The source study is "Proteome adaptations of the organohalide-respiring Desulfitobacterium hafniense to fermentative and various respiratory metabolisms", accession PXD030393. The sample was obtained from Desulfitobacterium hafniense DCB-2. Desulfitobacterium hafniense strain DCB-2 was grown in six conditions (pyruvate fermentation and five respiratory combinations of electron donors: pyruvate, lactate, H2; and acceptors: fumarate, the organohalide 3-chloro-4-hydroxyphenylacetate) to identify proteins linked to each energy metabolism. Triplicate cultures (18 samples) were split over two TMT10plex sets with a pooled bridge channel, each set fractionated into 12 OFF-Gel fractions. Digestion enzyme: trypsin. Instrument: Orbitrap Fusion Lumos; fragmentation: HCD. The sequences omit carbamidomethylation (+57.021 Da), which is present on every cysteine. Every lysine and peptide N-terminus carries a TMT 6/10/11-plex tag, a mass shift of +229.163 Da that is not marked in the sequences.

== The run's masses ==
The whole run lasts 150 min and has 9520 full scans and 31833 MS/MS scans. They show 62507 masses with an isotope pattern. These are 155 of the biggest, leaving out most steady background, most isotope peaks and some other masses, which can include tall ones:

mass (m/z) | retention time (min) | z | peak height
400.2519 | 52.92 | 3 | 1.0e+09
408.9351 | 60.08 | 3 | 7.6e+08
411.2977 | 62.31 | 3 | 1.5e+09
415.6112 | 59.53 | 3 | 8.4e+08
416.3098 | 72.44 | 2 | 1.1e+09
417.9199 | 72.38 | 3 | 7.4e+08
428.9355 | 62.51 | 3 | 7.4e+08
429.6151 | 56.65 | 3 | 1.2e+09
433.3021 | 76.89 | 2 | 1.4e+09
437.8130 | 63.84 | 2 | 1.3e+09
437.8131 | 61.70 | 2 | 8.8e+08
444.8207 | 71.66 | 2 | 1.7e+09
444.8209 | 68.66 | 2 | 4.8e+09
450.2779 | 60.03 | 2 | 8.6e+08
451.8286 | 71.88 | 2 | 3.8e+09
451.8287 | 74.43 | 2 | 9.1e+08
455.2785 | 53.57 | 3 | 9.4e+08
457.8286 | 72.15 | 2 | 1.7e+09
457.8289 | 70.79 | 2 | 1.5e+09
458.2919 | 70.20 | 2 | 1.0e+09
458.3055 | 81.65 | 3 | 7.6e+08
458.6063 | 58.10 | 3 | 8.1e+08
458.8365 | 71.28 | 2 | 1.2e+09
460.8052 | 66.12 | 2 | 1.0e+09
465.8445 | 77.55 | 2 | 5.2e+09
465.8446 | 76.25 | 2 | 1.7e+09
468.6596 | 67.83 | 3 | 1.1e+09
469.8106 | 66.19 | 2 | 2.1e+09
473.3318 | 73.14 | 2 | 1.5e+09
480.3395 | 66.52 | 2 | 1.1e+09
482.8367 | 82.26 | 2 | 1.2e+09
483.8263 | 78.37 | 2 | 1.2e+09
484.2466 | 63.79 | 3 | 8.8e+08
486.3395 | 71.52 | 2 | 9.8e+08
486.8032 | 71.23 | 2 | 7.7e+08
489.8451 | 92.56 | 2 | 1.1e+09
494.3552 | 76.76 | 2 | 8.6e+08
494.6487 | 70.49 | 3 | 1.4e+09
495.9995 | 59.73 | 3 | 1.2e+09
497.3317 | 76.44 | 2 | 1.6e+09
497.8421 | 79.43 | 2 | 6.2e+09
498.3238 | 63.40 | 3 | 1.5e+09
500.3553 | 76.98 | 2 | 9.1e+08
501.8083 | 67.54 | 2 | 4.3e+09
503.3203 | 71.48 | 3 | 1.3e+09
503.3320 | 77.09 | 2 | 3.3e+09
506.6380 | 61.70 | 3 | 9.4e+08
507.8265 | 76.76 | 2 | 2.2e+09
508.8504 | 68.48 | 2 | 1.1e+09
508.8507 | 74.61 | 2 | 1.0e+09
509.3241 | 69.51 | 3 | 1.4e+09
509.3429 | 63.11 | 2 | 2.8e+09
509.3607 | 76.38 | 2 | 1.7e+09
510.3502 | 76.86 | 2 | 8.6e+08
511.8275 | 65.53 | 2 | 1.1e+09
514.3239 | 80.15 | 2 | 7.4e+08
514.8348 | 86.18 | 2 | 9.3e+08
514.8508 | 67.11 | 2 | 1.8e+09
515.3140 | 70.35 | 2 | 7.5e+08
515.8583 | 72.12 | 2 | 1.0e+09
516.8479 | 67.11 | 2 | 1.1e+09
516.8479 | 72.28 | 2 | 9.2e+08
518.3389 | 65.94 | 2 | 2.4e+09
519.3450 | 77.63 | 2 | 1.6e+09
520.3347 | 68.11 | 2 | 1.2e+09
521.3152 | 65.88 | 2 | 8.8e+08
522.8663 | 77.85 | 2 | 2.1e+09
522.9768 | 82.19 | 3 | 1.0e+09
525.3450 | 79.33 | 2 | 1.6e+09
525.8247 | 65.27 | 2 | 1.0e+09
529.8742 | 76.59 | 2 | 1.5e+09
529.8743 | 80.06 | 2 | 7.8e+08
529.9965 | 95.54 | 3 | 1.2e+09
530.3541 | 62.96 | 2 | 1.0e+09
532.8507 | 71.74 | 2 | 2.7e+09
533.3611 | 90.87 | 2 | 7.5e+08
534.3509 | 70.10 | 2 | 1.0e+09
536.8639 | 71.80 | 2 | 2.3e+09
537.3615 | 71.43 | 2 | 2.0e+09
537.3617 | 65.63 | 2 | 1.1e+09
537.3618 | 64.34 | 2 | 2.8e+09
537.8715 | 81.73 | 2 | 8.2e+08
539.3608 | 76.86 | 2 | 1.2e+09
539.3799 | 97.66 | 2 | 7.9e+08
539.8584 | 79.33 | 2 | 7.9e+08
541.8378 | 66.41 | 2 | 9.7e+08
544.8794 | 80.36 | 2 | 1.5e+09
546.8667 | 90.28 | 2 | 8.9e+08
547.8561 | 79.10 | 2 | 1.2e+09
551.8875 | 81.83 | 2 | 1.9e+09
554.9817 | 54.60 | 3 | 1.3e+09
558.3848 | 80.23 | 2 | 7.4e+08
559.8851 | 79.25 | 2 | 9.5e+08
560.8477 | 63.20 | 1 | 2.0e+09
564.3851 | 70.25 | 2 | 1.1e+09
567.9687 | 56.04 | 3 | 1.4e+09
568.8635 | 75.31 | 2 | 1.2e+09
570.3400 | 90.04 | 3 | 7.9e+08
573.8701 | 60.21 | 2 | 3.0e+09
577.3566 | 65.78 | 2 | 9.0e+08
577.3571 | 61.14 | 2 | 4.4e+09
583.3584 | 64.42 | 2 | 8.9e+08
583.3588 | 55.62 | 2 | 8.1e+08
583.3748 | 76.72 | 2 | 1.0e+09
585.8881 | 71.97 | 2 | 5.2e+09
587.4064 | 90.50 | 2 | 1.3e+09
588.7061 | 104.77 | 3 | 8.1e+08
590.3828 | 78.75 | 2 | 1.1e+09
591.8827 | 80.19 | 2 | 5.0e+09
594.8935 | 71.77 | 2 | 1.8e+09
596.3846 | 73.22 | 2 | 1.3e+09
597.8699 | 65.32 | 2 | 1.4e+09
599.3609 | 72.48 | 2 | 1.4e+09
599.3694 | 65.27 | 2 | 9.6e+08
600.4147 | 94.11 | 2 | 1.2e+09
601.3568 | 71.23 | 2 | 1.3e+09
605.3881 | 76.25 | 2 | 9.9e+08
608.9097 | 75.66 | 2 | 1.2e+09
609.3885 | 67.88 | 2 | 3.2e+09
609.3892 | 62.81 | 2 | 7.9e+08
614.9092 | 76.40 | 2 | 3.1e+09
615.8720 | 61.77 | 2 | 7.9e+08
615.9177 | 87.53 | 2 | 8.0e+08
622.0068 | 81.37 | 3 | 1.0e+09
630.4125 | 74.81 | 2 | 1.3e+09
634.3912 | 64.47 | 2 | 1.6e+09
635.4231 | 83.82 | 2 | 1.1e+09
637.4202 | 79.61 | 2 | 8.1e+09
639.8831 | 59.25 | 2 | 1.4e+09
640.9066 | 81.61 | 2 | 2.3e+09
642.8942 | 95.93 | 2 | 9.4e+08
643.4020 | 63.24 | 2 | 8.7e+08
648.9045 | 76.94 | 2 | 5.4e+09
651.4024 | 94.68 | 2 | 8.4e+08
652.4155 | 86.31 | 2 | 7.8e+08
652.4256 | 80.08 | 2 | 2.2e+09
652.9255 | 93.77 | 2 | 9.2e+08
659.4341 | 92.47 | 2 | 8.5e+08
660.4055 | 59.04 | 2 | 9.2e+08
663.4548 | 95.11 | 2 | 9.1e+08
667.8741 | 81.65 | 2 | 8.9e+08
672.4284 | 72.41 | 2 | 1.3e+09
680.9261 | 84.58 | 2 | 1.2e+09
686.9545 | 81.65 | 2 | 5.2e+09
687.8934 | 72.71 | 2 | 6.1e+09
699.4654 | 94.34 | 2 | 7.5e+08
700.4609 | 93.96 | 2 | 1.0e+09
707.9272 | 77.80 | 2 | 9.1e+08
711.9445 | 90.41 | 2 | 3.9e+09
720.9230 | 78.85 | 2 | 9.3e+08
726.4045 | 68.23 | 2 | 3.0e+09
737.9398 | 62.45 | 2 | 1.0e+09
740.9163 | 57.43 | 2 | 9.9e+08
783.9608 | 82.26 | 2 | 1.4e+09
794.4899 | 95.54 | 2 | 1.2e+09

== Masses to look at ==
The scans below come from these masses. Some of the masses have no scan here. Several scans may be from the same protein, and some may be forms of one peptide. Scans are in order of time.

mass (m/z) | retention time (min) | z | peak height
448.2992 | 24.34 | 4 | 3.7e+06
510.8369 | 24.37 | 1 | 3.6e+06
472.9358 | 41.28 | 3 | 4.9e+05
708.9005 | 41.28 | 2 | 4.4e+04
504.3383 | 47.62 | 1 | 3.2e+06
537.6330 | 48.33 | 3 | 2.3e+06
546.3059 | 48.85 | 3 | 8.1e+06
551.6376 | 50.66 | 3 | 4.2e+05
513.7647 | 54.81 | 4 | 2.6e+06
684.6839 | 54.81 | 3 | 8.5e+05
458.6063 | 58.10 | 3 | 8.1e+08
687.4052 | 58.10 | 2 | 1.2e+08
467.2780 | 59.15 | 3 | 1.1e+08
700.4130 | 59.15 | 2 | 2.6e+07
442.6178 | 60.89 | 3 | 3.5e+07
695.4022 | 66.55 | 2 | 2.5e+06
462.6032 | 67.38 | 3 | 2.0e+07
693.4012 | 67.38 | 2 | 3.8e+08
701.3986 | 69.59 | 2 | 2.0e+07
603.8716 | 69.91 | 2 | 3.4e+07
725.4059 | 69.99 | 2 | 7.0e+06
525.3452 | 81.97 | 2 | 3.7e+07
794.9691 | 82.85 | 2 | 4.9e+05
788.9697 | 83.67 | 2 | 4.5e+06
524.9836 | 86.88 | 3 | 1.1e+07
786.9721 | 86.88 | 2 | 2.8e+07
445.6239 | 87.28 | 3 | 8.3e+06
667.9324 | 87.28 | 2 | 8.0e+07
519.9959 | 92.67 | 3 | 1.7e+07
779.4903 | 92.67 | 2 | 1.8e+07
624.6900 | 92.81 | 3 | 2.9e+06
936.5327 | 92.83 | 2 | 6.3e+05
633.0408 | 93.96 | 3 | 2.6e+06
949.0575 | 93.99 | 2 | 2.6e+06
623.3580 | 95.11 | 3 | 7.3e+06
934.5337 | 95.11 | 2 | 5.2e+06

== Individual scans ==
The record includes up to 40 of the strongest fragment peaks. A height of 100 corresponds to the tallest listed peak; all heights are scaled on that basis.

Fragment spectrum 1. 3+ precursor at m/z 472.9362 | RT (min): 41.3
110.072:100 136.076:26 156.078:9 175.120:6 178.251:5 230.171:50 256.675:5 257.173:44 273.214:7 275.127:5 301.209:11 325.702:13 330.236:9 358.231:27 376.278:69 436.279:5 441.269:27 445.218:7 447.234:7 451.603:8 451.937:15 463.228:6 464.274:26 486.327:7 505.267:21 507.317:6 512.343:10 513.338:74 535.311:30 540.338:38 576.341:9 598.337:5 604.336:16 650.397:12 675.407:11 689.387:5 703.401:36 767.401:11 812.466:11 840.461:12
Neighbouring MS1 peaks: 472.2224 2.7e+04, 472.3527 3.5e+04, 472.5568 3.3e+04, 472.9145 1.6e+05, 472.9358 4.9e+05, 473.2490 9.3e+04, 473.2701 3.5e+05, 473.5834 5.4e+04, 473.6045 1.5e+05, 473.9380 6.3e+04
ID: QM(ox)VYHHK 0.99
Peak identities:
110.072	imm(H)
136.076	imm(Y)
230.171	intact tag
257.173	y2++
275.127	internal HH
325.702	y3++
330.236	a1
358.231	b1
376.278	y1
441.269	b2-CH4SO
451.603	prec-CH4SO+++
505.267	b2
513.338	y2
540.338	b3-CH4SO
576.341	a3
604.336	b3
650.397	y3
703.401	b4-CH4SO
767.401	b4
840.461	b5-CH4SO

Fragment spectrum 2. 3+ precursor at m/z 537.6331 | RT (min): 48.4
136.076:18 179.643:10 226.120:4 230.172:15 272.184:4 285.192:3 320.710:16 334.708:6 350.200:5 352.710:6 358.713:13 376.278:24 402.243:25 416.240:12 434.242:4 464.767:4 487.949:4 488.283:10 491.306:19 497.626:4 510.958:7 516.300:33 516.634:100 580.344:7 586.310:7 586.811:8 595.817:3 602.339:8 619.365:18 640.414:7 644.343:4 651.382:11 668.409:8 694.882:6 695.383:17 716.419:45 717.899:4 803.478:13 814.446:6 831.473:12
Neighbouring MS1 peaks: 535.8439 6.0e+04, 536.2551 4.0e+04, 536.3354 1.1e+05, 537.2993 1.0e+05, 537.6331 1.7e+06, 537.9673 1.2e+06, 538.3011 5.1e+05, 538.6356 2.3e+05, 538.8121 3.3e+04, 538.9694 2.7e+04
ID: RM(ox)QAYPQDK 0.99
Peak identities:
136.076	imm(Y)
230.172	intact tag
350.200	y4-NH3++
358.713	y4++
376.278	y1
491.306	y2
516.300	prec-CH4SO+++
602.339	y3-NH3
619.365	y3
644.343	b3-NH3
668.409	b4-CH4SO
716.419	y4
831.473	b5-CH4SO

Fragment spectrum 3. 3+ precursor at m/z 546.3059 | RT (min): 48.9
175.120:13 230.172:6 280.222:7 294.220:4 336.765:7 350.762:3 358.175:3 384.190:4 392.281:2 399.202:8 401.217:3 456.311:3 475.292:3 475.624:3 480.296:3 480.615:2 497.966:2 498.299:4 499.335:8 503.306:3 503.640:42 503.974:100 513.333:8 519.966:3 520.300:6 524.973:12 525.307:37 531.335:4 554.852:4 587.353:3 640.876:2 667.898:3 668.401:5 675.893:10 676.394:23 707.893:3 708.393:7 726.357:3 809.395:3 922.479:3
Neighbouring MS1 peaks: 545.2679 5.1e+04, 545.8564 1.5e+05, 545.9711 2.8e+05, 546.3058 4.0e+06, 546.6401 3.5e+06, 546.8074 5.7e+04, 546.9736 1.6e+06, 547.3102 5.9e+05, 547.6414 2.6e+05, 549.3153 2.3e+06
ID: KLM(ox)QNM(ox)PER 0.90
Peak identities:
175.120	y1
230.172	intact tag
294.220	b1++
350.762	b2++
384.190	y3-NH3
401.217	y3
524.973	prec-CH4SO+++
726.357	y6-CH4SO

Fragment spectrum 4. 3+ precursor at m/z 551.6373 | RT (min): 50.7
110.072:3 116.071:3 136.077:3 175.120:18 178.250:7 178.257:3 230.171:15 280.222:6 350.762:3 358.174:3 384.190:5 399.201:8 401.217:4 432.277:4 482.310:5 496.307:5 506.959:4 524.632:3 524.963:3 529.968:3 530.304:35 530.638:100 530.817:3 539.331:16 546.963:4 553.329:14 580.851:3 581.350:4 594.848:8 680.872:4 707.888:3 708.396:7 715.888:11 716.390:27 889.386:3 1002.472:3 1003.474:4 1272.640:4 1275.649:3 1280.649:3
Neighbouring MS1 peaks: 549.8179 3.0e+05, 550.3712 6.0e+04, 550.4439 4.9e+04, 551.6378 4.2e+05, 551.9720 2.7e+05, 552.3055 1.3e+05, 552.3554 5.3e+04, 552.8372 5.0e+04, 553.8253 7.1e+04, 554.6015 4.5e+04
ID: KLM(diox)QNM(ox)PER 0.40
Peak identities:
175.120	y1
230.171	intact tag
350.762	b2++
384.190	y3-NH3
401.217	y3
432.277	b3++
496.307	b4++
530.304	prec-CH4SO+++
553.329	b5++
889.386	y7-CH4SO
1002.472	y8-CH4SO
1003.474	y8-CH4SO isotope

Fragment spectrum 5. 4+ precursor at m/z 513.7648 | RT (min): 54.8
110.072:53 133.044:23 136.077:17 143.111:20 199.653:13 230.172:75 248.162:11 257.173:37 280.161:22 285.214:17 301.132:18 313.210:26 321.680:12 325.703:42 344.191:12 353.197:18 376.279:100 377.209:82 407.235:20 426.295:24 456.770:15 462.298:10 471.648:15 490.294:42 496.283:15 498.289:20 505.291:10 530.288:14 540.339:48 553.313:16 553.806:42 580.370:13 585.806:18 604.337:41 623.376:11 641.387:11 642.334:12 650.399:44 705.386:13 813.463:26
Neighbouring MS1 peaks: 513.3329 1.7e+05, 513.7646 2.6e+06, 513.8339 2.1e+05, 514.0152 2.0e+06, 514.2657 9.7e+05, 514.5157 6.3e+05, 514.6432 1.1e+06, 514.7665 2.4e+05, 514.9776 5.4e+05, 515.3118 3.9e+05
Against scan 1, this peptide measures about 635.24 Da heavier. Shared peaks include scan 1's y1, y2++, y3 and y3++.
ID: M(ox)LNTCQM(ox)VYHHK 0.99
Peak identities:
110.072	imm(H)
133.044	imm(C(cam))
136.077	imm(Y)
230.172	intact tag
257.173	y2++
301.132	internal YH
325.703	y3++
376.279	y1
377.209	b1
407.235	y4++
426.295	b2-CH4SO
456.770	y5++
462.298	a2
490.294	b2
498.289	y6-CH4SO++
530.288	y6++
540.339	b3-CH4SO
585.806	y7-NH3++
604.337	b3
641.387	b4-CH4SO
650.399	y3
705.386	b4
813.463	y4

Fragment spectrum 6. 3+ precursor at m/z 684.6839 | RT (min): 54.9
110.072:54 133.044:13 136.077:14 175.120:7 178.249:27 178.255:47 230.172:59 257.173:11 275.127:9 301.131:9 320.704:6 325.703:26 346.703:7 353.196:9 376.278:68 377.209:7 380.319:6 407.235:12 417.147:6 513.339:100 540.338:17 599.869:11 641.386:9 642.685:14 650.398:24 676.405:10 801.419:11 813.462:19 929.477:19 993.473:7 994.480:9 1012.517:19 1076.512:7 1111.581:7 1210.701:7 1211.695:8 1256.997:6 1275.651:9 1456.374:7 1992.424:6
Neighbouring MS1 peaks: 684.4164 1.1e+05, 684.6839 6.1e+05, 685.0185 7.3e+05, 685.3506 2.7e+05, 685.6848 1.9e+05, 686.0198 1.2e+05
Same neutral mass as scan 5, in a different charge state and at about the same time. The peaks in common include that scan's b1, y1, y2++, y3, y3++, y4 and y4++.
ID: M(ox)LNTCQM(ox)VYHHK 0.99
Peak identities:
110.072	imm(H)
133.044	imm(C(cam))
136.077	imm(Y)
230.172	intact tag
257.173	y2++
275.127	internal HH
301.131	internal YH
325.703	y3++
376.278	y1
377.209	b1
407.235	y4++
513.339	y2
540.338	b3-CH4SO
641.386	b4-CH4SO
650.398	y3
801.419	b5-CH4SO
813.462	y4
929.477	b6-CH4SO
993.473	b6
994.480	b6 isotope
1076.512	b7-CH4SO

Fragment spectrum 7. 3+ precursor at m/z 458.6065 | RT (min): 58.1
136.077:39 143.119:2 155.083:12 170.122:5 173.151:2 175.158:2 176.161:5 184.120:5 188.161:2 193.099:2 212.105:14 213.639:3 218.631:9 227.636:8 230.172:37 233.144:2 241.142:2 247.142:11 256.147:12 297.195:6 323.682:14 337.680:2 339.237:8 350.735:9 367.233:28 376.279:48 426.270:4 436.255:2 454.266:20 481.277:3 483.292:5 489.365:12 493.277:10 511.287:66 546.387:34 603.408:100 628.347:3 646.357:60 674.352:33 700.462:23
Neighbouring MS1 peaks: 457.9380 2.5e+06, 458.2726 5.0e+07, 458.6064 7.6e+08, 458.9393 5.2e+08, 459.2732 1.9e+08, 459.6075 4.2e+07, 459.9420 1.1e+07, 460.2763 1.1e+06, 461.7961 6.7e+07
ID: HSGYPGGLK 0.99
Peak identities:
136.077	imm(Y)
155.083	internal PG
184.120	b1++
212.105	internal PGG
218.631	b2-H2O++
227.636	b2++
230.172	intact tag
247.142	b3-H2O++
256.147	b3++
337.680	b4++
339.237	a1
350.735	y5++
367.233	b1
376.279	y1
426.270	a2
436.255	b2-H2O
454.266	b2
483.292	a3
489.365	y2
493.277	b3-H2O
511.287	b3
546.387	y3
603.408	y4
646.357	a4
674.352	b4
700.462	y5

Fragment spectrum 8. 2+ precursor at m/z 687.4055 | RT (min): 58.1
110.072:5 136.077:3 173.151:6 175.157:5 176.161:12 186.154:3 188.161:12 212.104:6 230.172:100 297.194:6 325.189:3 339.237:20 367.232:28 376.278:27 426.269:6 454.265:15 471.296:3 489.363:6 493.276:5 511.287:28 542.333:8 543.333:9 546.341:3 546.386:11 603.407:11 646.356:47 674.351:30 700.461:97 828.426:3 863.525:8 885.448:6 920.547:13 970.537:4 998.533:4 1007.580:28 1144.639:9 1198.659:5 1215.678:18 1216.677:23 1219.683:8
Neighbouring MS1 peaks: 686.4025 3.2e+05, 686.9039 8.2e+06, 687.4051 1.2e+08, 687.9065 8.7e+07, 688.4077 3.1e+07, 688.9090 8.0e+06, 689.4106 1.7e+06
Same neutral mass as scan 7, in a different charge state and at about the same time. Recurring here: that scan's b2, b3, b4, y1, y2, y3, y4 and y5.
ID: HSGYPGGLK 0.99
Peak identities:
110.072	imm(H)
136.077	imm(Y)
212.104	internal PGG
230.172	intact tag
325.189	internal PGGL
339.237	a1
367.232	b1
376.278	y1
426.269	a2
454.265	b2
489.363	y2
493.276	b3-H2O
511.287	b3
546.386	y3
603.407	y4
646.356	a4
674.351	b4
700.461	y5
828.426	b6
863.525	y6
885.448	b7
920.547	y7
970.537	a8
998.533	b8
1007.580	y8

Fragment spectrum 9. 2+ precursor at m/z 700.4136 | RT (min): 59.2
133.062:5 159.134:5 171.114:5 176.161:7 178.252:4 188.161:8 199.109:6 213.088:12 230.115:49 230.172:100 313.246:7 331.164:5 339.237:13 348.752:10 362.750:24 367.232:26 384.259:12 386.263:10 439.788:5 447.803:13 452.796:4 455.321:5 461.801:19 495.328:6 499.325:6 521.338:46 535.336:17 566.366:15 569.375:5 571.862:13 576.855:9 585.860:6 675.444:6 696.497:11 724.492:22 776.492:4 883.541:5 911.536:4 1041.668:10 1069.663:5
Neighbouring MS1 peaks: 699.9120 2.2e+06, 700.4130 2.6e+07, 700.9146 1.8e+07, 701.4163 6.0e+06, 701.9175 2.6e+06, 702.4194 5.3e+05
ID: HKPTFTPN 0.99
Peak identities:
133.062	y1
213.088	y2-NH3
230.115	y2
230.172	intact tag
331.164	y3
339.237	a1
367.232	b1
452.796	b4-H2O++
461.801	b4++
535.336	b5++
576.855	b6-H2O++
585.860	b6++
696.497	a2
724.492	b2
1041.668	a5
1069.663	b5

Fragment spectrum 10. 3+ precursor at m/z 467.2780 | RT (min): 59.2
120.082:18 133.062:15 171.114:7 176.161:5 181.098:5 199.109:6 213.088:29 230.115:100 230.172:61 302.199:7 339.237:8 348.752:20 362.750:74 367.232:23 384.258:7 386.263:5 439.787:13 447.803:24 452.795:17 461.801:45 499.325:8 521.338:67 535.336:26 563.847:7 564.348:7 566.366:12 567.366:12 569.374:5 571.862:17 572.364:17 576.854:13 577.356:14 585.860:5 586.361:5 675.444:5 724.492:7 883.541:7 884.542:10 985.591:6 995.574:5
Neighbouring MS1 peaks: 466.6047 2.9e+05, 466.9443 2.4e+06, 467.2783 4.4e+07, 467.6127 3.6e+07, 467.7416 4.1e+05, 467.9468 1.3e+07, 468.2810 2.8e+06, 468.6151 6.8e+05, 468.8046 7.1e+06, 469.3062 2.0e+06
Same neutral mass as scan 9, in a different charge state and at about the same time. The peaks in common include that scan's b1, b2, b4++, b5++, b6++, y1 and y2.
ID: HKPTFTPN 0.99
Peak identities:
120.082	imm(F)
133.062	y1
171.114	internal PT-CO
181.098	internal PT-H2O
199.109	internal PT
213.088	y2-NH3
230.115	y2
230.172	intact tag
339.237	a1
362.750	b2++
367.232	b1
452.795	b4-H2O++
461.801	b4++
535.336	b5++
576.854	b6-H2O++
577.356	b6-H2O++ isotope
585.860	b6++
586.361	b6++ isotope
724.492	b2

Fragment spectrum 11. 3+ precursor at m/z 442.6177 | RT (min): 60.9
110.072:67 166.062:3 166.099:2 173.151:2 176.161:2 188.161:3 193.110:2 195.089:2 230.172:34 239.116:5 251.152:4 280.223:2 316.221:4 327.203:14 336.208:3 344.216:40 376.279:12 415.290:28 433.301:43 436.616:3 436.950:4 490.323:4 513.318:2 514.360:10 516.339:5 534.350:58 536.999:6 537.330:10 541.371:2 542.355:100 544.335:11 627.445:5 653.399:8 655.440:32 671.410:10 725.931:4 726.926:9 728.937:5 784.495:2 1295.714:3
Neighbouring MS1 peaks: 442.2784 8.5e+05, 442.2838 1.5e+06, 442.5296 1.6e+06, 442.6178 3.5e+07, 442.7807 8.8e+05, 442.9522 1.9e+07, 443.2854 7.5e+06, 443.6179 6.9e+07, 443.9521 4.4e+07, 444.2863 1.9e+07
ID: NVVIHTGK 0.99
Peak identities:
110.072	imm(H)
230.172	intact tag
239.116	internal HT
251.152	internal IH
316.221	a1
327.203	y4-H2O++
336.208	y4++
344.216	b1
376.279	y1
415.290	a2
433.301	y2
436.616	prec-H2O+++
436.950	prec-H2O+++ isotope
514.360	a3
516.339	y3-H2O
534.350	y3
542.355	b3
627.445	a4
653.399	y4-H2O
655.440	b4
671.410	y4
784.495	y5

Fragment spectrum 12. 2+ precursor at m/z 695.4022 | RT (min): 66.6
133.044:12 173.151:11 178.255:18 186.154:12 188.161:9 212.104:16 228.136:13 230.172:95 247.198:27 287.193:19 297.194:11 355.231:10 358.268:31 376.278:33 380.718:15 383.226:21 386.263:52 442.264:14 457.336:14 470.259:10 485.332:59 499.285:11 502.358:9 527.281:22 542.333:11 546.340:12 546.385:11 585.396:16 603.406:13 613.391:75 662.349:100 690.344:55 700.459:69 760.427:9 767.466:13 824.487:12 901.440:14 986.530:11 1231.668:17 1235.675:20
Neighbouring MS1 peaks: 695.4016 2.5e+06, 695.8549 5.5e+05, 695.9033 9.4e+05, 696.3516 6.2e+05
Relative to scan 7, the neutral mass is about 15.99 Da heavier. The peaks in common include that scan's y1, y3, y4 and y5. Moved by the same mass: that scan's b1 to 383.226, b2 to 470.259, b3 to 527.281, b4 to 690.344.
ID: H(ox)SGYPGGLK 0.90
Peak identities:
212.104	internal PGG
228.136	internal GGL
230.172	intact tag
355.231	a1
358.268	y1-H2O
376.278	y1
383.226	b1
442.264	a2
470.259	b2
499.285	a3
527.281	b3
546.385	y3
585.396	y4-H2O
603.406	y4
662.349	a4
690.344	b4
700.459	y5
901.440	b7

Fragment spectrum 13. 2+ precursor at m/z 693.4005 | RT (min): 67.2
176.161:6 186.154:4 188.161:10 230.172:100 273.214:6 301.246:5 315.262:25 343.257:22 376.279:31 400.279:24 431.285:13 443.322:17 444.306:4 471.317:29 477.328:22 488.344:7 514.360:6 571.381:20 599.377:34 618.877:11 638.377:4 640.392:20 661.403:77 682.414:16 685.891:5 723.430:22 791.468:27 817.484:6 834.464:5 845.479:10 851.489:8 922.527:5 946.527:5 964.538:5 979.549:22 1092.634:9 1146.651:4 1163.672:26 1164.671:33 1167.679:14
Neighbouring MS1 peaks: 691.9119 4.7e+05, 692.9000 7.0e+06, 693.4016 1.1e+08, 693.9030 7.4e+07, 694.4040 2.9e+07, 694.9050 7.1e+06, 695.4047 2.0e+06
ID: LGAQM(ox)YTK 0.99
Peak identities:
230.172	intact tag
315.262	a1
343.257	b1
376.279	y1
400.279	b2
443.322	a3
471.317	b3
477.328	y2
571.381	a4
599.377	b4
640.392	y3
661.403	prec-CH4SO++
682.414	b5-CH4SO
723.430	y4-CH4SO
845.479	b6-CH4SO
851.489	y5-CH4SO
922.527	y6-CH4SO
946.527	b7-CH4SO
979.549	y7-CH4SO

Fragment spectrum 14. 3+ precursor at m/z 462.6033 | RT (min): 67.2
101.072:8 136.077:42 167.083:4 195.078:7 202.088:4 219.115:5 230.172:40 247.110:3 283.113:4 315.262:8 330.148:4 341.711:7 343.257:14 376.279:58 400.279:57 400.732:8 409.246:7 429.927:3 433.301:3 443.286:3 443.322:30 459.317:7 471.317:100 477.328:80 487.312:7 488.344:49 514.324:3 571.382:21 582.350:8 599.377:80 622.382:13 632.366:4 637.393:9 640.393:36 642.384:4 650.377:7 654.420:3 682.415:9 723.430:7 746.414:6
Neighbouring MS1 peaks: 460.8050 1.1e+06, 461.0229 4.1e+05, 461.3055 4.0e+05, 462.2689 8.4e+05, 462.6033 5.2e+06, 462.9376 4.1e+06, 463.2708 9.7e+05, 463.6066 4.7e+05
The same neutral mass as scan 13, at another charge and at about the same time. Shared peaks include that scan's b1, b2, b3, b4, y1, y2 and y3.
ID: LGAQM(ox)YTK 0.99
Peak identities:
101.072	imm(Q)
136.077	imm(Y)
230.172	intact tag
315.262	a1
343.257	b1
376.279	y1
400.279	b2
443.322	a3
459.317	y2-H2O
471.317	b3
477.328	y2
571.382	a4
582.350	b4-NH3
599.377	b4
622.382	y3-H2O
640.393	y3
682.415	b5-CH4SO
723.430	y4-CH4SO
746.414	b5

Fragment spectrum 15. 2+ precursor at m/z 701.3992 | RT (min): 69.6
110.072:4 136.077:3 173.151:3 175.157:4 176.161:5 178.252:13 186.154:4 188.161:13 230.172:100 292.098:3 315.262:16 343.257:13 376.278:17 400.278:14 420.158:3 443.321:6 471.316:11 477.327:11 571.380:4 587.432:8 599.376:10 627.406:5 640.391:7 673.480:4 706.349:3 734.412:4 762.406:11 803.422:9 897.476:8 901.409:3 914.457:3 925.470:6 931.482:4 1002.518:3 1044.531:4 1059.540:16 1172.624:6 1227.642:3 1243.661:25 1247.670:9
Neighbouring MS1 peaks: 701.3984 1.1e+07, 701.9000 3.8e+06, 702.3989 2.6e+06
Relative to scan 14, this peptide measures about 16.00 Da heavier. Shared peaks include that scan's b1, b2, b3, b4, y1, y2 and y3. Moved by the same mass: that scan's b5 to 762.406.
ID: LGAQM(diox)YTK 0.90
Peak identities:
136.077	imm(Y)
230.172	intact tag
292.098	internal QM(diox)
315.262	a1
343.257	b1
376.278	y1
400.278	b2
420.158	internal GAQM(diox)
443.321	a3
471.316	b3
477.327	y2
571.380	a4
599.376	b4
640.391	y3
734.412	a5
762.406	b5
803.422	y4
897.476	a6
914.457	y5-NH3
925.470	b6
931.482	y5
1002.518	y6
1059.540	y7

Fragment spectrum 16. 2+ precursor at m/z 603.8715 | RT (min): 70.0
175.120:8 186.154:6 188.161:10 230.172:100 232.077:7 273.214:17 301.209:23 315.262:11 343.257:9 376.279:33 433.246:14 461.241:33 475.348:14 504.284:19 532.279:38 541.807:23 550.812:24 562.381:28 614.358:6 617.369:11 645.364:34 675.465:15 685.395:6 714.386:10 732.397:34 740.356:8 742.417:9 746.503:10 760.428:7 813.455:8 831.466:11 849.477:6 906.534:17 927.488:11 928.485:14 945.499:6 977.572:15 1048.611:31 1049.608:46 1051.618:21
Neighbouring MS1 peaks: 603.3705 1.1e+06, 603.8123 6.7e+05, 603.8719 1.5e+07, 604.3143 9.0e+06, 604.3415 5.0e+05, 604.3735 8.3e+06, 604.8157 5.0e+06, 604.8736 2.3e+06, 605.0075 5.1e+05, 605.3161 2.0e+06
ID: ACALSVK 0.99
Peak identities:
230.172	intact tag
232.077	internal CA
273.214	a1
301.209	b1
376.279	y1
433.246	a2
461.241	b2
475.348	y2
504.284	a3
532.279	b3
562.381	y3
617.369	a4
645.364	b4
675.465	y4
714.386	b5-H2O
732.397	b5
746.503	y5
813.455	b6-H2O
831.466	b6
906.534	y6

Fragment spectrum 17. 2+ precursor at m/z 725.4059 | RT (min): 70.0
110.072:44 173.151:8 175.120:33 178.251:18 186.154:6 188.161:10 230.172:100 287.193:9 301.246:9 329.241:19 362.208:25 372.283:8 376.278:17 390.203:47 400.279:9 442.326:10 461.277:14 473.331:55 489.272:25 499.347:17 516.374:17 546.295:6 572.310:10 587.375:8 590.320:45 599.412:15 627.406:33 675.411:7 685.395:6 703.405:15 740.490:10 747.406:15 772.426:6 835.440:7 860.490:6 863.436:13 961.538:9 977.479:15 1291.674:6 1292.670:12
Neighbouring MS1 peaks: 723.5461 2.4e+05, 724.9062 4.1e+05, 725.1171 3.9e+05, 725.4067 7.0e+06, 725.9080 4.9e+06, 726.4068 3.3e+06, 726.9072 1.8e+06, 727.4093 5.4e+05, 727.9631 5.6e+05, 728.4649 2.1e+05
ID: CVTICNPK 0.99
Peak identities:
230.172	intact tag
362.208	a1
376.278	y1
390.203	b1
461.277	a2
473.331	y2
489.272	b2
572.310	b3-H2O
587.375	y3
590.320	b3
675.411	a4
685.395	b4-H2O
703.405	b4
747.406	y4
835.440	a5
860.490	y5
863.436	b5
961.538	y6
977.479	b6

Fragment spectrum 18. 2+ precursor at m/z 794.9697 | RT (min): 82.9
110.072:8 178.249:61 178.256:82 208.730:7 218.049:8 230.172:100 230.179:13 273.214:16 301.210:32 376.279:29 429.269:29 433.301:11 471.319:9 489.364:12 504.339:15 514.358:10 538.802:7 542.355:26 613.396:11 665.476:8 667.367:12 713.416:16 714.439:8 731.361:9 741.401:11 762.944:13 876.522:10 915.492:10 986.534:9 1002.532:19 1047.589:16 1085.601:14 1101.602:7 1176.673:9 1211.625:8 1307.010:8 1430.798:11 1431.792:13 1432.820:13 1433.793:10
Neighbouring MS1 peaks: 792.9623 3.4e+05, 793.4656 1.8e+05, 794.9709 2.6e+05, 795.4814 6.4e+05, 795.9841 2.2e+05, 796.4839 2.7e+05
ID: AQIGNW(ox)AVAGK 0.90
Peak identities:
230.172	intact tag
273.214	a1
301.210	b1
376.279	y1
429.269	b2
433.301	y2
504.339	y3
514.358	a3
542.355	b3
713.416	b5
876.522	y6
915.492	b6
986.534	b7
1047.589	y8
1085.601	b8

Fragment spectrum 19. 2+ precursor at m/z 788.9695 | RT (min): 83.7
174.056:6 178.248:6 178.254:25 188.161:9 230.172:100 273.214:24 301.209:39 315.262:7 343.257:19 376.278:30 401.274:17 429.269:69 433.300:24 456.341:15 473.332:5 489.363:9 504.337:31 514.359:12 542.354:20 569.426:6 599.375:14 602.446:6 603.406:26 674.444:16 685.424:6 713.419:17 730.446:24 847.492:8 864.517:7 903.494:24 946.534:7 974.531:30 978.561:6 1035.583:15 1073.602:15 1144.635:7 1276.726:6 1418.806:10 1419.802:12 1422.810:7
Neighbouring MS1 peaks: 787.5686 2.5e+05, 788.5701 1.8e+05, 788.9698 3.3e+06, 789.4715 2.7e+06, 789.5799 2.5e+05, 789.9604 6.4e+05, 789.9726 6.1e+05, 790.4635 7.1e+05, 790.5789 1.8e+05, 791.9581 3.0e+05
Relative to scan 18, this peptide measures about 12.00 Da lighter. Shared peaks include that scan's b1, b2, b3, b5, y1, y2 and y3. Moved by the same mass: that scan's b6 to 903.494, b7 to 974.531, b8 to 1073.602, y6 to 864.517, y8 to 1035.583.
ID: AQIGNW(kyn)AVAGK 0.90
Peak identities:
230.172	intact tag
273.214	a1
301.209	b1
376.278	y1
401.274	a2
429.269	b2
433.300	y2
504.337	y3
514.359	a3
542.354	b3
599.375	b4
603.406	y4
674.444	y5
685.424	a5
713.419	b5
847.492	y6-NH3
864.517	y6
903.494	b6
946.534	a7
974.531	b7
978.561	y7
1035.583	y8
1073.602	b8
1144.635	b9
1276.726	y10

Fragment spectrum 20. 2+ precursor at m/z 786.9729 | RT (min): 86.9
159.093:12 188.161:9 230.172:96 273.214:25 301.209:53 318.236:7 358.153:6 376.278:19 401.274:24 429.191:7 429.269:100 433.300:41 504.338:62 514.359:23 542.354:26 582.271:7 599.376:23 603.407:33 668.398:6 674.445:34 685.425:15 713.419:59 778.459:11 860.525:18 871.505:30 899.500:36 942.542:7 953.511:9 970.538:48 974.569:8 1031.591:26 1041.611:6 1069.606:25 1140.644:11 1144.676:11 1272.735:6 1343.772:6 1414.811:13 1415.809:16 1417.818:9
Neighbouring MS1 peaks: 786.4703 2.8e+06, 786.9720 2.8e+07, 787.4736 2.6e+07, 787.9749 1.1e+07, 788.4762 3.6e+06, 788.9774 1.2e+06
Compared with scan 19, this peptide measures about 3.99 Da lighter. The peaks in common include that scan's b3, b4, b5, y1, y2, y3, y4 and y5. Shifted by that mass: scan 19's b6 to 899.500, b7 to 970.538, b8 to 1069.606, b9 to 1140.644, y6 to 860.525.
ID: AQIGNWAVAGK 0.99
Peak identities:
159.093	imm(W)
230.172	intact tag
273.214	a1
301.209	b1
358.153	internal GNW
376.278	y1
401.274	a2
429.191	internal GNWA
429.269	b2
433.300	y2
504.338	y3
514.359	a3
542.354	b3
599.376	b4
603.407	y4
674.445	y5
685.425	a5
713.419	b5
778.459	prec-NH3++
860.525	y6
871.505	a6
899.500	b6
942.542	a7
953.511	b7-NH3
970.538	b7
974.569	y7
1031.591	y8
1041.611	a8
1069.606	b8
1140.644	b9
1144.676	y9
1272.735	y10

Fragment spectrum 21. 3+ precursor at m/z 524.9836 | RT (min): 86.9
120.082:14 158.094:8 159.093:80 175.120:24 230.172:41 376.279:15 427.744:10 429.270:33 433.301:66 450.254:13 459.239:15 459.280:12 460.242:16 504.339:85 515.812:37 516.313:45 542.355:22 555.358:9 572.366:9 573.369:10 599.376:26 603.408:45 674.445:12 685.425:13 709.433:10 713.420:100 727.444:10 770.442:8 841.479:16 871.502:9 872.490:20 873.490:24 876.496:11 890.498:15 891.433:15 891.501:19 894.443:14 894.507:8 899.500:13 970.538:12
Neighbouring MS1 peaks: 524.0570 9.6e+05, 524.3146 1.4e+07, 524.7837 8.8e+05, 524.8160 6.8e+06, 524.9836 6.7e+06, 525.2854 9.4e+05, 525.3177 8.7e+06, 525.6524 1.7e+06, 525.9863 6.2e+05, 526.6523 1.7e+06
Same neutral mass as scan 20, in a different charge state and at about the same time. Shared peaks include scan 20's b5, b6, b7, y1, y2, y3, y4 and y5.
ID: AQIGNWAVAGK 0.99
Peak identities:
159.093	imm(W)
230.172	intact tag
376.279	y1
429.270	b2
433.301	y2
504.339	y3
542.355	b3
599.376	b4
603.408	y4
674.445	y5
685.425	a5
713.420	b5
871.502	a6
899.500	b6
970.538	b7

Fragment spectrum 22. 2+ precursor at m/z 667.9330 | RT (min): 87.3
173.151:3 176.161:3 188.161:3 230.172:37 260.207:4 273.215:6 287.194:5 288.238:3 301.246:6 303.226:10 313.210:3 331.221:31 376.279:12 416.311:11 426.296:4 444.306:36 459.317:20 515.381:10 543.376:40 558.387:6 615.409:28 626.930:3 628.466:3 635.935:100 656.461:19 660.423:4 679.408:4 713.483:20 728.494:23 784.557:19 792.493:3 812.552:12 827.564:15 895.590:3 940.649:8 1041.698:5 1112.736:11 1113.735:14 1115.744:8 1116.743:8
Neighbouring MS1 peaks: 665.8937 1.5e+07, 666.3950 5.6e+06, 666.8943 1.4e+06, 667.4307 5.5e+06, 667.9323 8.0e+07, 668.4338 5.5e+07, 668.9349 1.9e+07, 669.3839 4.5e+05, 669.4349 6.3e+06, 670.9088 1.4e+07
ID: TIVLGVM(ox)K 0.99
Peak identities:
230.172	intact tag
303.226	a1
331.221	b1
376.279	y1
416.311	a2
426.296	b2-H2O
444.306	b2
459.317	y2-CH4SO
515.381	a3
543.376	b3
558.387	y3-CH4SO
615.409	y4-CH4SO
628.466	a4
635.935	prec-CH4SO++
656.461	b4
679.408	y4
713.483	b5
728.494	y5-CH4SO
784.557	a6
792.493	y5
812.552	b6
827.564	y6-CH4SO
895.590	b7-CH4SO
940.649	y7-CH4SO

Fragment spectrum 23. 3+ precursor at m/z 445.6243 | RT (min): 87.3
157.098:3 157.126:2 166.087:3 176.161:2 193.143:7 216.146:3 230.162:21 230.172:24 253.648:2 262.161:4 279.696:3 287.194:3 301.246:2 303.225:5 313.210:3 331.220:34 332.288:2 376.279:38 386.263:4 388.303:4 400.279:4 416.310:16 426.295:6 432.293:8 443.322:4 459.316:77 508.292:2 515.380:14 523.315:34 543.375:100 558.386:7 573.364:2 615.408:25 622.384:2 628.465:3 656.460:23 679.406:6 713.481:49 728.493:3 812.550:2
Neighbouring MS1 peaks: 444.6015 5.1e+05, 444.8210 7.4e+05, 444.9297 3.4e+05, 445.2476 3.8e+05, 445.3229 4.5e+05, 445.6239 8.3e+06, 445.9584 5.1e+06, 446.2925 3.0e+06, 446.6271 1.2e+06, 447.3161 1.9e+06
Same neutral mass as scan 22, in a different charge state and at about the same time. Recurring here: scan 22's b1, b3, b4, b5, b6, y1 and y4.
ID: TIVLGVM(ox)K 0.99
Peak identities:
157.098	internal GV
230.162	y2-CH4SO++
230.172	intact tag
253.648	y2-NH3++
262.161	y2++
303.225	a1
331.220	b1
376.279	y1
416.310	a2
426.295	b2-H2O
459.316	y2-CH4SO
515.380	a3
523.315	y2
543.375	b3
558.386	y3-CH4SO
615.408	y4-CH4SO
622.384	y3
628.465	a4
656.460	b4
679.406	y4
713.481	b5
728.493	y5-CH4SO
812.550	b6

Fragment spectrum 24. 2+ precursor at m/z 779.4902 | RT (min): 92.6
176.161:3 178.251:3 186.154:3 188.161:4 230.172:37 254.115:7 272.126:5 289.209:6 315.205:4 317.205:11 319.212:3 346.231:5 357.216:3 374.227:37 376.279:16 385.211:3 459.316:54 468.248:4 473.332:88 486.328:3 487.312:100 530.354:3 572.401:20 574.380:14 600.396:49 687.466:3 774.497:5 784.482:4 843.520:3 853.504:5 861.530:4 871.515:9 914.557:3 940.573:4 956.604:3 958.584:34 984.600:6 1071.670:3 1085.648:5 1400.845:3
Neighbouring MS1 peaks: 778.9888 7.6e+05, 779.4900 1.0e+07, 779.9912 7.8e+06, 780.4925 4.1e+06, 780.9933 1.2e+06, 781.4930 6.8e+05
ID: SGLIPSSLTPK 0.99
Peak identities:
230.172	intact tag
254.115	internal PSS-H2O
272.126	internal PSS
289.209	a1
317.205	b1
346.231	a2
374.227	b2
376.279	y1
385.211	internal IPSS
459.316	a3
473.332	y2
487.312	b3
572.401	a4
574.380	y3
600.396	b4
687.466	y4
774.497	y5
784.482	b6
843.520	y6-H2O
853.504	b7-H2O
861.530	y6
871.515	b7
940.573	y7-H2O
956.604	a8
958.584	y7
984.600	b8
1071.670	y8
1085.648	b9

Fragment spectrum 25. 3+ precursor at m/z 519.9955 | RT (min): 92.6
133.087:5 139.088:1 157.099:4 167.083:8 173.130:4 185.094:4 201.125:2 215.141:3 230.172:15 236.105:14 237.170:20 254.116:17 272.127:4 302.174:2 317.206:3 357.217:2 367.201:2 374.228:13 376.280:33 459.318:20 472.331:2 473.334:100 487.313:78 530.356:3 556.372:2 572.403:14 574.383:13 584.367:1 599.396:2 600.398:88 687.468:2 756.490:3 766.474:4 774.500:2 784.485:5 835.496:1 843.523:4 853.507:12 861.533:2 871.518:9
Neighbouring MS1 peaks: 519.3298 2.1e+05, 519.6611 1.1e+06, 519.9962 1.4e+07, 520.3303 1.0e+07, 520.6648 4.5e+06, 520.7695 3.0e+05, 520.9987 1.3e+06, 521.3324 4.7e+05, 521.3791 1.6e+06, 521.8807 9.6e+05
The same neutral mass as scan 24, in a different charge state and at about the same time. Recurring here: that scan's b6, b7, y1, y2, y3, y4, y5 and y6.
ID: SGLIPSSLTPK 0.99
Peak identities:
157.099	internal PS-CO
167.083	internal PS-H2O
173.130	internal SL-CO
185.094	internal PS
201.125	internal SL
215.141	internal LT
230.172	intact tag
237.170	y2++
254.116	internal PSS-H2O
272.127	internal PSS
302.174	internal SLT
317.206	b1
374.228	b2
376.280	y1
459.318	a3
473.334	y2
487.313	b3
556.372	y3-H2O
572.403	a4
574.383	y3
584.367	y9-NH3++
600.398	b4
687.468	y4
756.490	y5-H2O
766.474	b6-H2O
774.500	y5
784.485	b6
843.523	y6-H2O
853.507	b7-H2O
861.533	y6
871.518	b7

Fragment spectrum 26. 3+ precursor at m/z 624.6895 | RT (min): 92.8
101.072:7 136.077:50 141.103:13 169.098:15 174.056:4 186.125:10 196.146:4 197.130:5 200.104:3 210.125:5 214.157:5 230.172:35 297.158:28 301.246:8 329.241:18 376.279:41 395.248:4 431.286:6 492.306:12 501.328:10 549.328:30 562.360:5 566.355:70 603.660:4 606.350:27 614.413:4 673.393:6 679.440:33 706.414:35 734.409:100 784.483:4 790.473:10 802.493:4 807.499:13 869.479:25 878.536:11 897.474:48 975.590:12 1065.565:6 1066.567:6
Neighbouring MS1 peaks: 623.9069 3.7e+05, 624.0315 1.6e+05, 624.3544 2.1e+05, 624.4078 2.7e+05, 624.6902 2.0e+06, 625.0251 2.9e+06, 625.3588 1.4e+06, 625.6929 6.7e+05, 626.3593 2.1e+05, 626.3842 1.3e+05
ID: VYGGQYPAQIW(kyn)K 0.90
Peak identities:
101.072	imm(Q)
136.077	imm(Y)
141.103	internal PA-CO
169.098	internal PA
200.104	internal AQ
230.172	intact tag
297.158	internal PAQ
301.246	a1
329.241	b1
376.279	y1
492.306	b2
549.328	b3
566.355	y2
606.350	b4
679.440	y3
706.414	a5
734.409	b5
790.473	y4-NH3
807.499	y4
869.479	a6
878.536	y5
897.474	b6
975.590	y6
1065.565	b8
1066.567	b8 isotope

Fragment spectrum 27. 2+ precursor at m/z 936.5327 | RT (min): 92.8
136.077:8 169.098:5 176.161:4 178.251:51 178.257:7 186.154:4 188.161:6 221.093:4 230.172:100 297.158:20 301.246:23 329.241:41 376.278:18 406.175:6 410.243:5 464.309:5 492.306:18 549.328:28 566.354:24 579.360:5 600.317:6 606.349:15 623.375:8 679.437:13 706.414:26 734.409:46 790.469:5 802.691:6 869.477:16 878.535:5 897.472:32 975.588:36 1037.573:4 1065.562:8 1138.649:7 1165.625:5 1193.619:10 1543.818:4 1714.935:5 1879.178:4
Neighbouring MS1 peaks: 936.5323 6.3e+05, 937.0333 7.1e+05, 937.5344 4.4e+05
The same neutral mass as scan 26, in a different charge state and at about the same time. Recurring here: that scan's b5, b6, b8, y1, y2, y3, y5 and y6.
ID: VYGGQYPAQIW(kyn)K 0.90
Peak identities:
136.077	imm(Y)
169.098	internal PA
221.093	internal YG
230.172	intact tag
297.158	internal PAQ
301.246	a1
329.241	b1
376.278	y1
406.175	internal YGGQ
410.243	internal PAQI
464.309	a2
492.306	b2
549.328	b3
566.354	y2
600.317	internal PAQIW(kyn)
606.349	b4
679.437	y3
706.414	a5
734.409	b5
790.469	y4-NH3
869.477	a6
878.535	y5
897.472	b6
975.588	y6
1037.573	a8
1065.562	b8
1138.649	y7
1165.625	a9
1193.619	b9
1543.818	y11

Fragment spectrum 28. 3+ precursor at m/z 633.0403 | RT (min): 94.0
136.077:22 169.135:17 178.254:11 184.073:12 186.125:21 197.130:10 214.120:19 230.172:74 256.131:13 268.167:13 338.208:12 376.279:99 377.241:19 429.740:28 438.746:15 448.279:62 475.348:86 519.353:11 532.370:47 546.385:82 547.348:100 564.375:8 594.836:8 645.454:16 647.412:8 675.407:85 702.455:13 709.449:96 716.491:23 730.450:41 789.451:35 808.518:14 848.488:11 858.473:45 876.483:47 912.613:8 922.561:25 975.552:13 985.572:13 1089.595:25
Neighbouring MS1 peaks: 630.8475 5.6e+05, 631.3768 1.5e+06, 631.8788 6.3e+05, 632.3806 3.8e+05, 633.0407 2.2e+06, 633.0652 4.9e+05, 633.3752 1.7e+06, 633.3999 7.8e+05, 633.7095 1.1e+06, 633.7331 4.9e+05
ID: FAVQNSVNVYAVK 0.99
Peak identities:
136.077	imm(Y)
186.125	internal VN-CO
214.120	internal VN
230.172	intact tag
376.279	y1
377.241	b1
448.279	b2
475.348	y2
519.353	a3
546.385	y3
547.348	b3
647.412	a4
675.407	b4
709.449	y4
789.451	b5
808.518	y5
848.488	a6
858.473	b6-H2O
876.483	b6
922.561	y6
975.552	b7
1089.595	b8

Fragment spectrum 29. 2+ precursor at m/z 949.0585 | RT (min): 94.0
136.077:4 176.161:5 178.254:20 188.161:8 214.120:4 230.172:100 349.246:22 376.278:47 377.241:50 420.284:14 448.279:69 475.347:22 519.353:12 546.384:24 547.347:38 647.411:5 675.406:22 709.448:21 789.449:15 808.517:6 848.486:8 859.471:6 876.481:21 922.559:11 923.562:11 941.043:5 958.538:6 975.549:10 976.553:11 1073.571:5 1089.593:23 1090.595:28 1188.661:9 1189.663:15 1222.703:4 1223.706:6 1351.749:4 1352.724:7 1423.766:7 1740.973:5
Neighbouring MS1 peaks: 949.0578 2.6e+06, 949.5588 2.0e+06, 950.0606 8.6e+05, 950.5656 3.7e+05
Same neutral mass as scan 28, at another charge and at about the same time. Shared peaks include scan 28's b7, b8, y1, y2, y3, y4, y5 and y6.
ID: FAVQNSVNVYAVK 0.99
Peak identities:
136.077	imm(Y)
214.120	internal VN
230.172	intact tag
349.246	a1
376.278	y1
377.241	b1
420.284	a2
448.279	b2
475.347	y2
519.353	a3
546.384	y3
547.347	b3
647.411	a4
675.406	b4
709.448	y4
789.449	b5
808.517	y5
848.486	a6
876.481	b6
922.559	y6
923.562	y6 isotope
975.549	b7
976.553	b7 isotope
1089.593	b8
1090.595	b8 isotope
1188.661	b9
1222.703	y9
1223.706	y9 isotope

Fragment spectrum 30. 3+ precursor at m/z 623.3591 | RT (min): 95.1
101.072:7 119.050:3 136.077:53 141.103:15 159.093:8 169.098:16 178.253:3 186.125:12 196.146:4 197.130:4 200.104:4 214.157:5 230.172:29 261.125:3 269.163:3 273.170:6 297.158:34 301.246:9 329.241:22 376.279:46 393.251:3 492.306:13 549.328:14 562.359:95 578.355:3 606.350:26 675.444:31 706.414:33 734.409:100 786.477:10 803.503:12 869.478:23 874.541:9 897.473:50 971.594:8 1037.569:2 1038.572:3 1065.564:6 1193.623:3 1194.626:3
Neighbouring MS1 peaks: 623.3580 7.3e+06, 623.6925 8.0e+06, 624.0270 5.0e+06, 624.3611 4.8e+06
Compared with scan 26, the neutral mass is about 3.99 Da lighter. Recurring here: that scan's b1, b2, b3, b4, b5, b6, b8 and y1. Shifted by that mass: scan 26's y2 to 562.359, y3 to 675.444, y4 to 803.503, y5 to 874.541, y6 to 971.594.
ID: VYGGQYPAQIWK 0.99
Peak identities:
101.072	imm(Q)
136.077	imm(Y)
141.103	internal PA-CO
159.093	imm(W)
169.098	internal PA
200.104	internal AQ
230.172	intact tag
261.125	internal YP
273.170	y2-NH3++
297.158	internal PAQ
301.246	a1
329.241	b1
376.279	y1
492.306	b2
549.328	b3
562.359	y2
578.355	a4
606.350	b4
675.444	y3
706.414	a5
734.409	b5
786.477	y4-NH3
803.503	y4
869.478	a6
874.541	y5
897.473	b6
971.594	y6
1037.569	a8
1038.572	a8 isotope
1065.564	b8
1193.623	b9
1194.626	b9 isotope

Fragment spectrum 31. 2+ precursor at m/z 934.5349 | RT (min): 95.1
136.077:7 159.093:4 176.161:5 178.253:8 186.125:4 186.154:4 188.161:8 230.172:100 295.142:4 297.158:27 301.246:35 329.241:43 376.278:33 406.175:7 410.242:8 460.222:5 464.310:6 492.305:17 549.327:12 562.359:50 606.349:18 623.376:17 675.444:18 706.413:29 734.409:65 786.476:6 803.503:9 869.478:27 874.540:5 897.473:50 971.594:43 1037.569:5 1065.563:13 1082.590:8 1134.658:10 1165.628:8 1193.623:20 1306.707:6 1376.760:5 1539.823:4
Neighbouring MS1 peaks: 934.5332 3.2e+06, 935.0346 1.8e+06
Same neutral mass as scan 30, at another charge and at about the same time. The peaks in common include that scan's b8, b9, y1, y2, y3, y4, y5 and y6.
ID: VYGGQYPAQIWK 0.99
Peak identities:
136.077	imm(Y)
159.093	imm(W)
230.172	intact tag
297.158	internal PAQ
301.246	a1
329.241	b1
376.278	y1
406.175	internal YGGQ
410.242	internal PAQI
460.222	internal QYPA
464.310	a2
492.305	b2
549.327	b3
562.359	y2
606.349	b4
675.444	y3
706.413	a5
734.409	b5
786.476	y4-NH3
803.503	y4
869.478	a6
874.540	y5
897.473	b6
971.594	y6
1037.569	a8
1065.563	b8
1134.658	y7
1165.628	a9
1193.623	b9
1306.707	b10
1376.760	y10
1539.823	y11

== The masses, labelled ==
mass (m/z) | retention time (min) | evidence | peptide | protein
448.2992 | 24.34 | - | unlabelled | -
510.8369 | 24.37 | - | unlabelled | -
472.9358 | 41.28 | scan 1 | QM(ox)VYHHK | Ferredoxin (B8FPI9)
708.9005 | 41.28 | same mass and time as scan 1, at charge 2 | QM(ox)VYHHK | Ferredoxin (B8FPI9)
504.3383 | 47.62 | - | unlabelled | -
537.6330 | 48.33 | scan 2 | RM(ox)QAYPQDK | Ferredoxin (B8FPI9)
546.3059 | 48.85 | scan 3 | KLM(ox)QNM(ox)PER | rplM
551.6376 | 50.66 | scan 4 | KLM(diox)QNM(ox)PER (only a guess) | rplM, if the peptide is right
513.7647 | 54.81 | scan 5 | M(ox)LNTCQM(ox)VYHHK | Ferredoxin (B8FPI9)
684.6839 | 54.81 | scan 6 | M(ox)LNTCQM(ox)VYHHK | Ferredoxin (B8FPI9)
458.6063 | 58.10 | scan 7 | HSGYPGGLK | rplM
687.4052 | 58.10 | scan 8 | HSGYPGGLK | rplM
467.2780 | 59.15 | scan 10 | HKPTFTPN | rplM
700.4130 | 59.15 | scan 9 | HKPTFTPN | rplM
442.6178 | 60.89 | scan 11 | NVVIHTGK | Ferredoxin (B8FPI9)
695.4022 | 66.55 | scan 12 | H(ox)SGYPGGLK | rplM
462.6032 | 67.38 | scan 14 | LGAQM(ox)YTK | rplM
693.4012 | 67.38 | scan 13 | LGAQM(ox)YTK | rplM
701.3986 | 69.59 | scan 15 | LGAQM(diox)YTK | rplM
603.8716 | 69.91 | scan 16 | ACALSVK | Ferredoxin (B8FPI9)
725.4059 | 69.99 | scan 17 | CVTICNPK | Ferredoxin (B8FPI9)
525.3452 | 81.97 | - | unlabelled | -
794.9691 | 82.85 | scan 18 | AQIGNW(ox)AVAGK | Penicillin-binding protein 1A (B8G0N4)
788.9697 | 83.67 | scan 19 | AQIGNW(kyn)AVAGK | Penicillin-binding protein 1A (B8G0N4)
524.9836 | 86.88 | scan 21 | AQIGNWAVAGK | Penicillin-binding protein 1A (B8G0N4)
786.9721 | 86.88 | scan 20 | AQIGNWAVAGK | Penicillin-binding protein 1A (B8G0N4)
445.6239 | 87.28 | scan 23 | TIVLGVM(ox)K | Penicillin-binding protein 1A (B8G0N4)
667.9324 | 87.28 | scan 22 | TIVLGVM(ox)K | Penicillin-binding protein 1A (B8G0N4)
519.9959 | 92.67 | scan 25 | SGLIPSSLTPK | Penicillin-binding protein 1A (B8G0N4)
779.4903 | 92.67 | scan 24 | SGLIPSSLTPK | Penicillin-binding protein 1A (B8G0N4)
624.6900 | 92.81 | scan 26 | VYGGQYPAQIW(kyn)K | Penicillin-binding protein 1A (B8G0N4)
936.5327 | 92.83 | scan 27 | VYGGQYPAQIW(kyn)K | Penicillin-binding protein 1A (B8G0N4)
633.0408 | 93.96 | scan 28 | FAVQNSVNVYAVK | Penicillin-binding protein 1A (B8G0N4)
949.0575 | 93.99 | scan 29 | FAVQNSVNVYAVK | Penicillin-binding protein 1A (B8G0N4)
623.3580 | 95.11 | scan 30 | VYGGQYPAQIWK | Penicillin-binding protein 1A (B8G0N4)
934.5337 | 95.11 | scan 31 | VYGGQYPAQIWK | Penicillin-binding protein 1A (B8G0N4)

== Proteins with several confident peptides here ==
- Scans 1, 2, 5, 6, 11, 16 and 17: 6 peptides of Ferredoxin (Dhaf_3403, B8FPI9). These scans cover residues 1-12, 117-124, 133-139, 223-231 and 282-289 of its 347 residues.
- Scans 3, 7, 8, 9, 10, 12, 13, 14 and 15: 4 peptides of Large ribosomal subunit protein uL13 (rplM, B8FW04). These scans cover residues 40-47, 77-85, 91-99 and 114-121 of its 143 residues. Scan 4 may belong here too.
- Scans 18, 19, 20, 21, 22, 23, 24, 25, 26, 27, 28, 29, 30 and 31: 5 peptides of Penicillin-binding protein 1A (Dhaf_0235, B8G0N4). These scans cover residues 244-251, 453-465, 573-583, 634-645 and 676-686 of its 880 residues.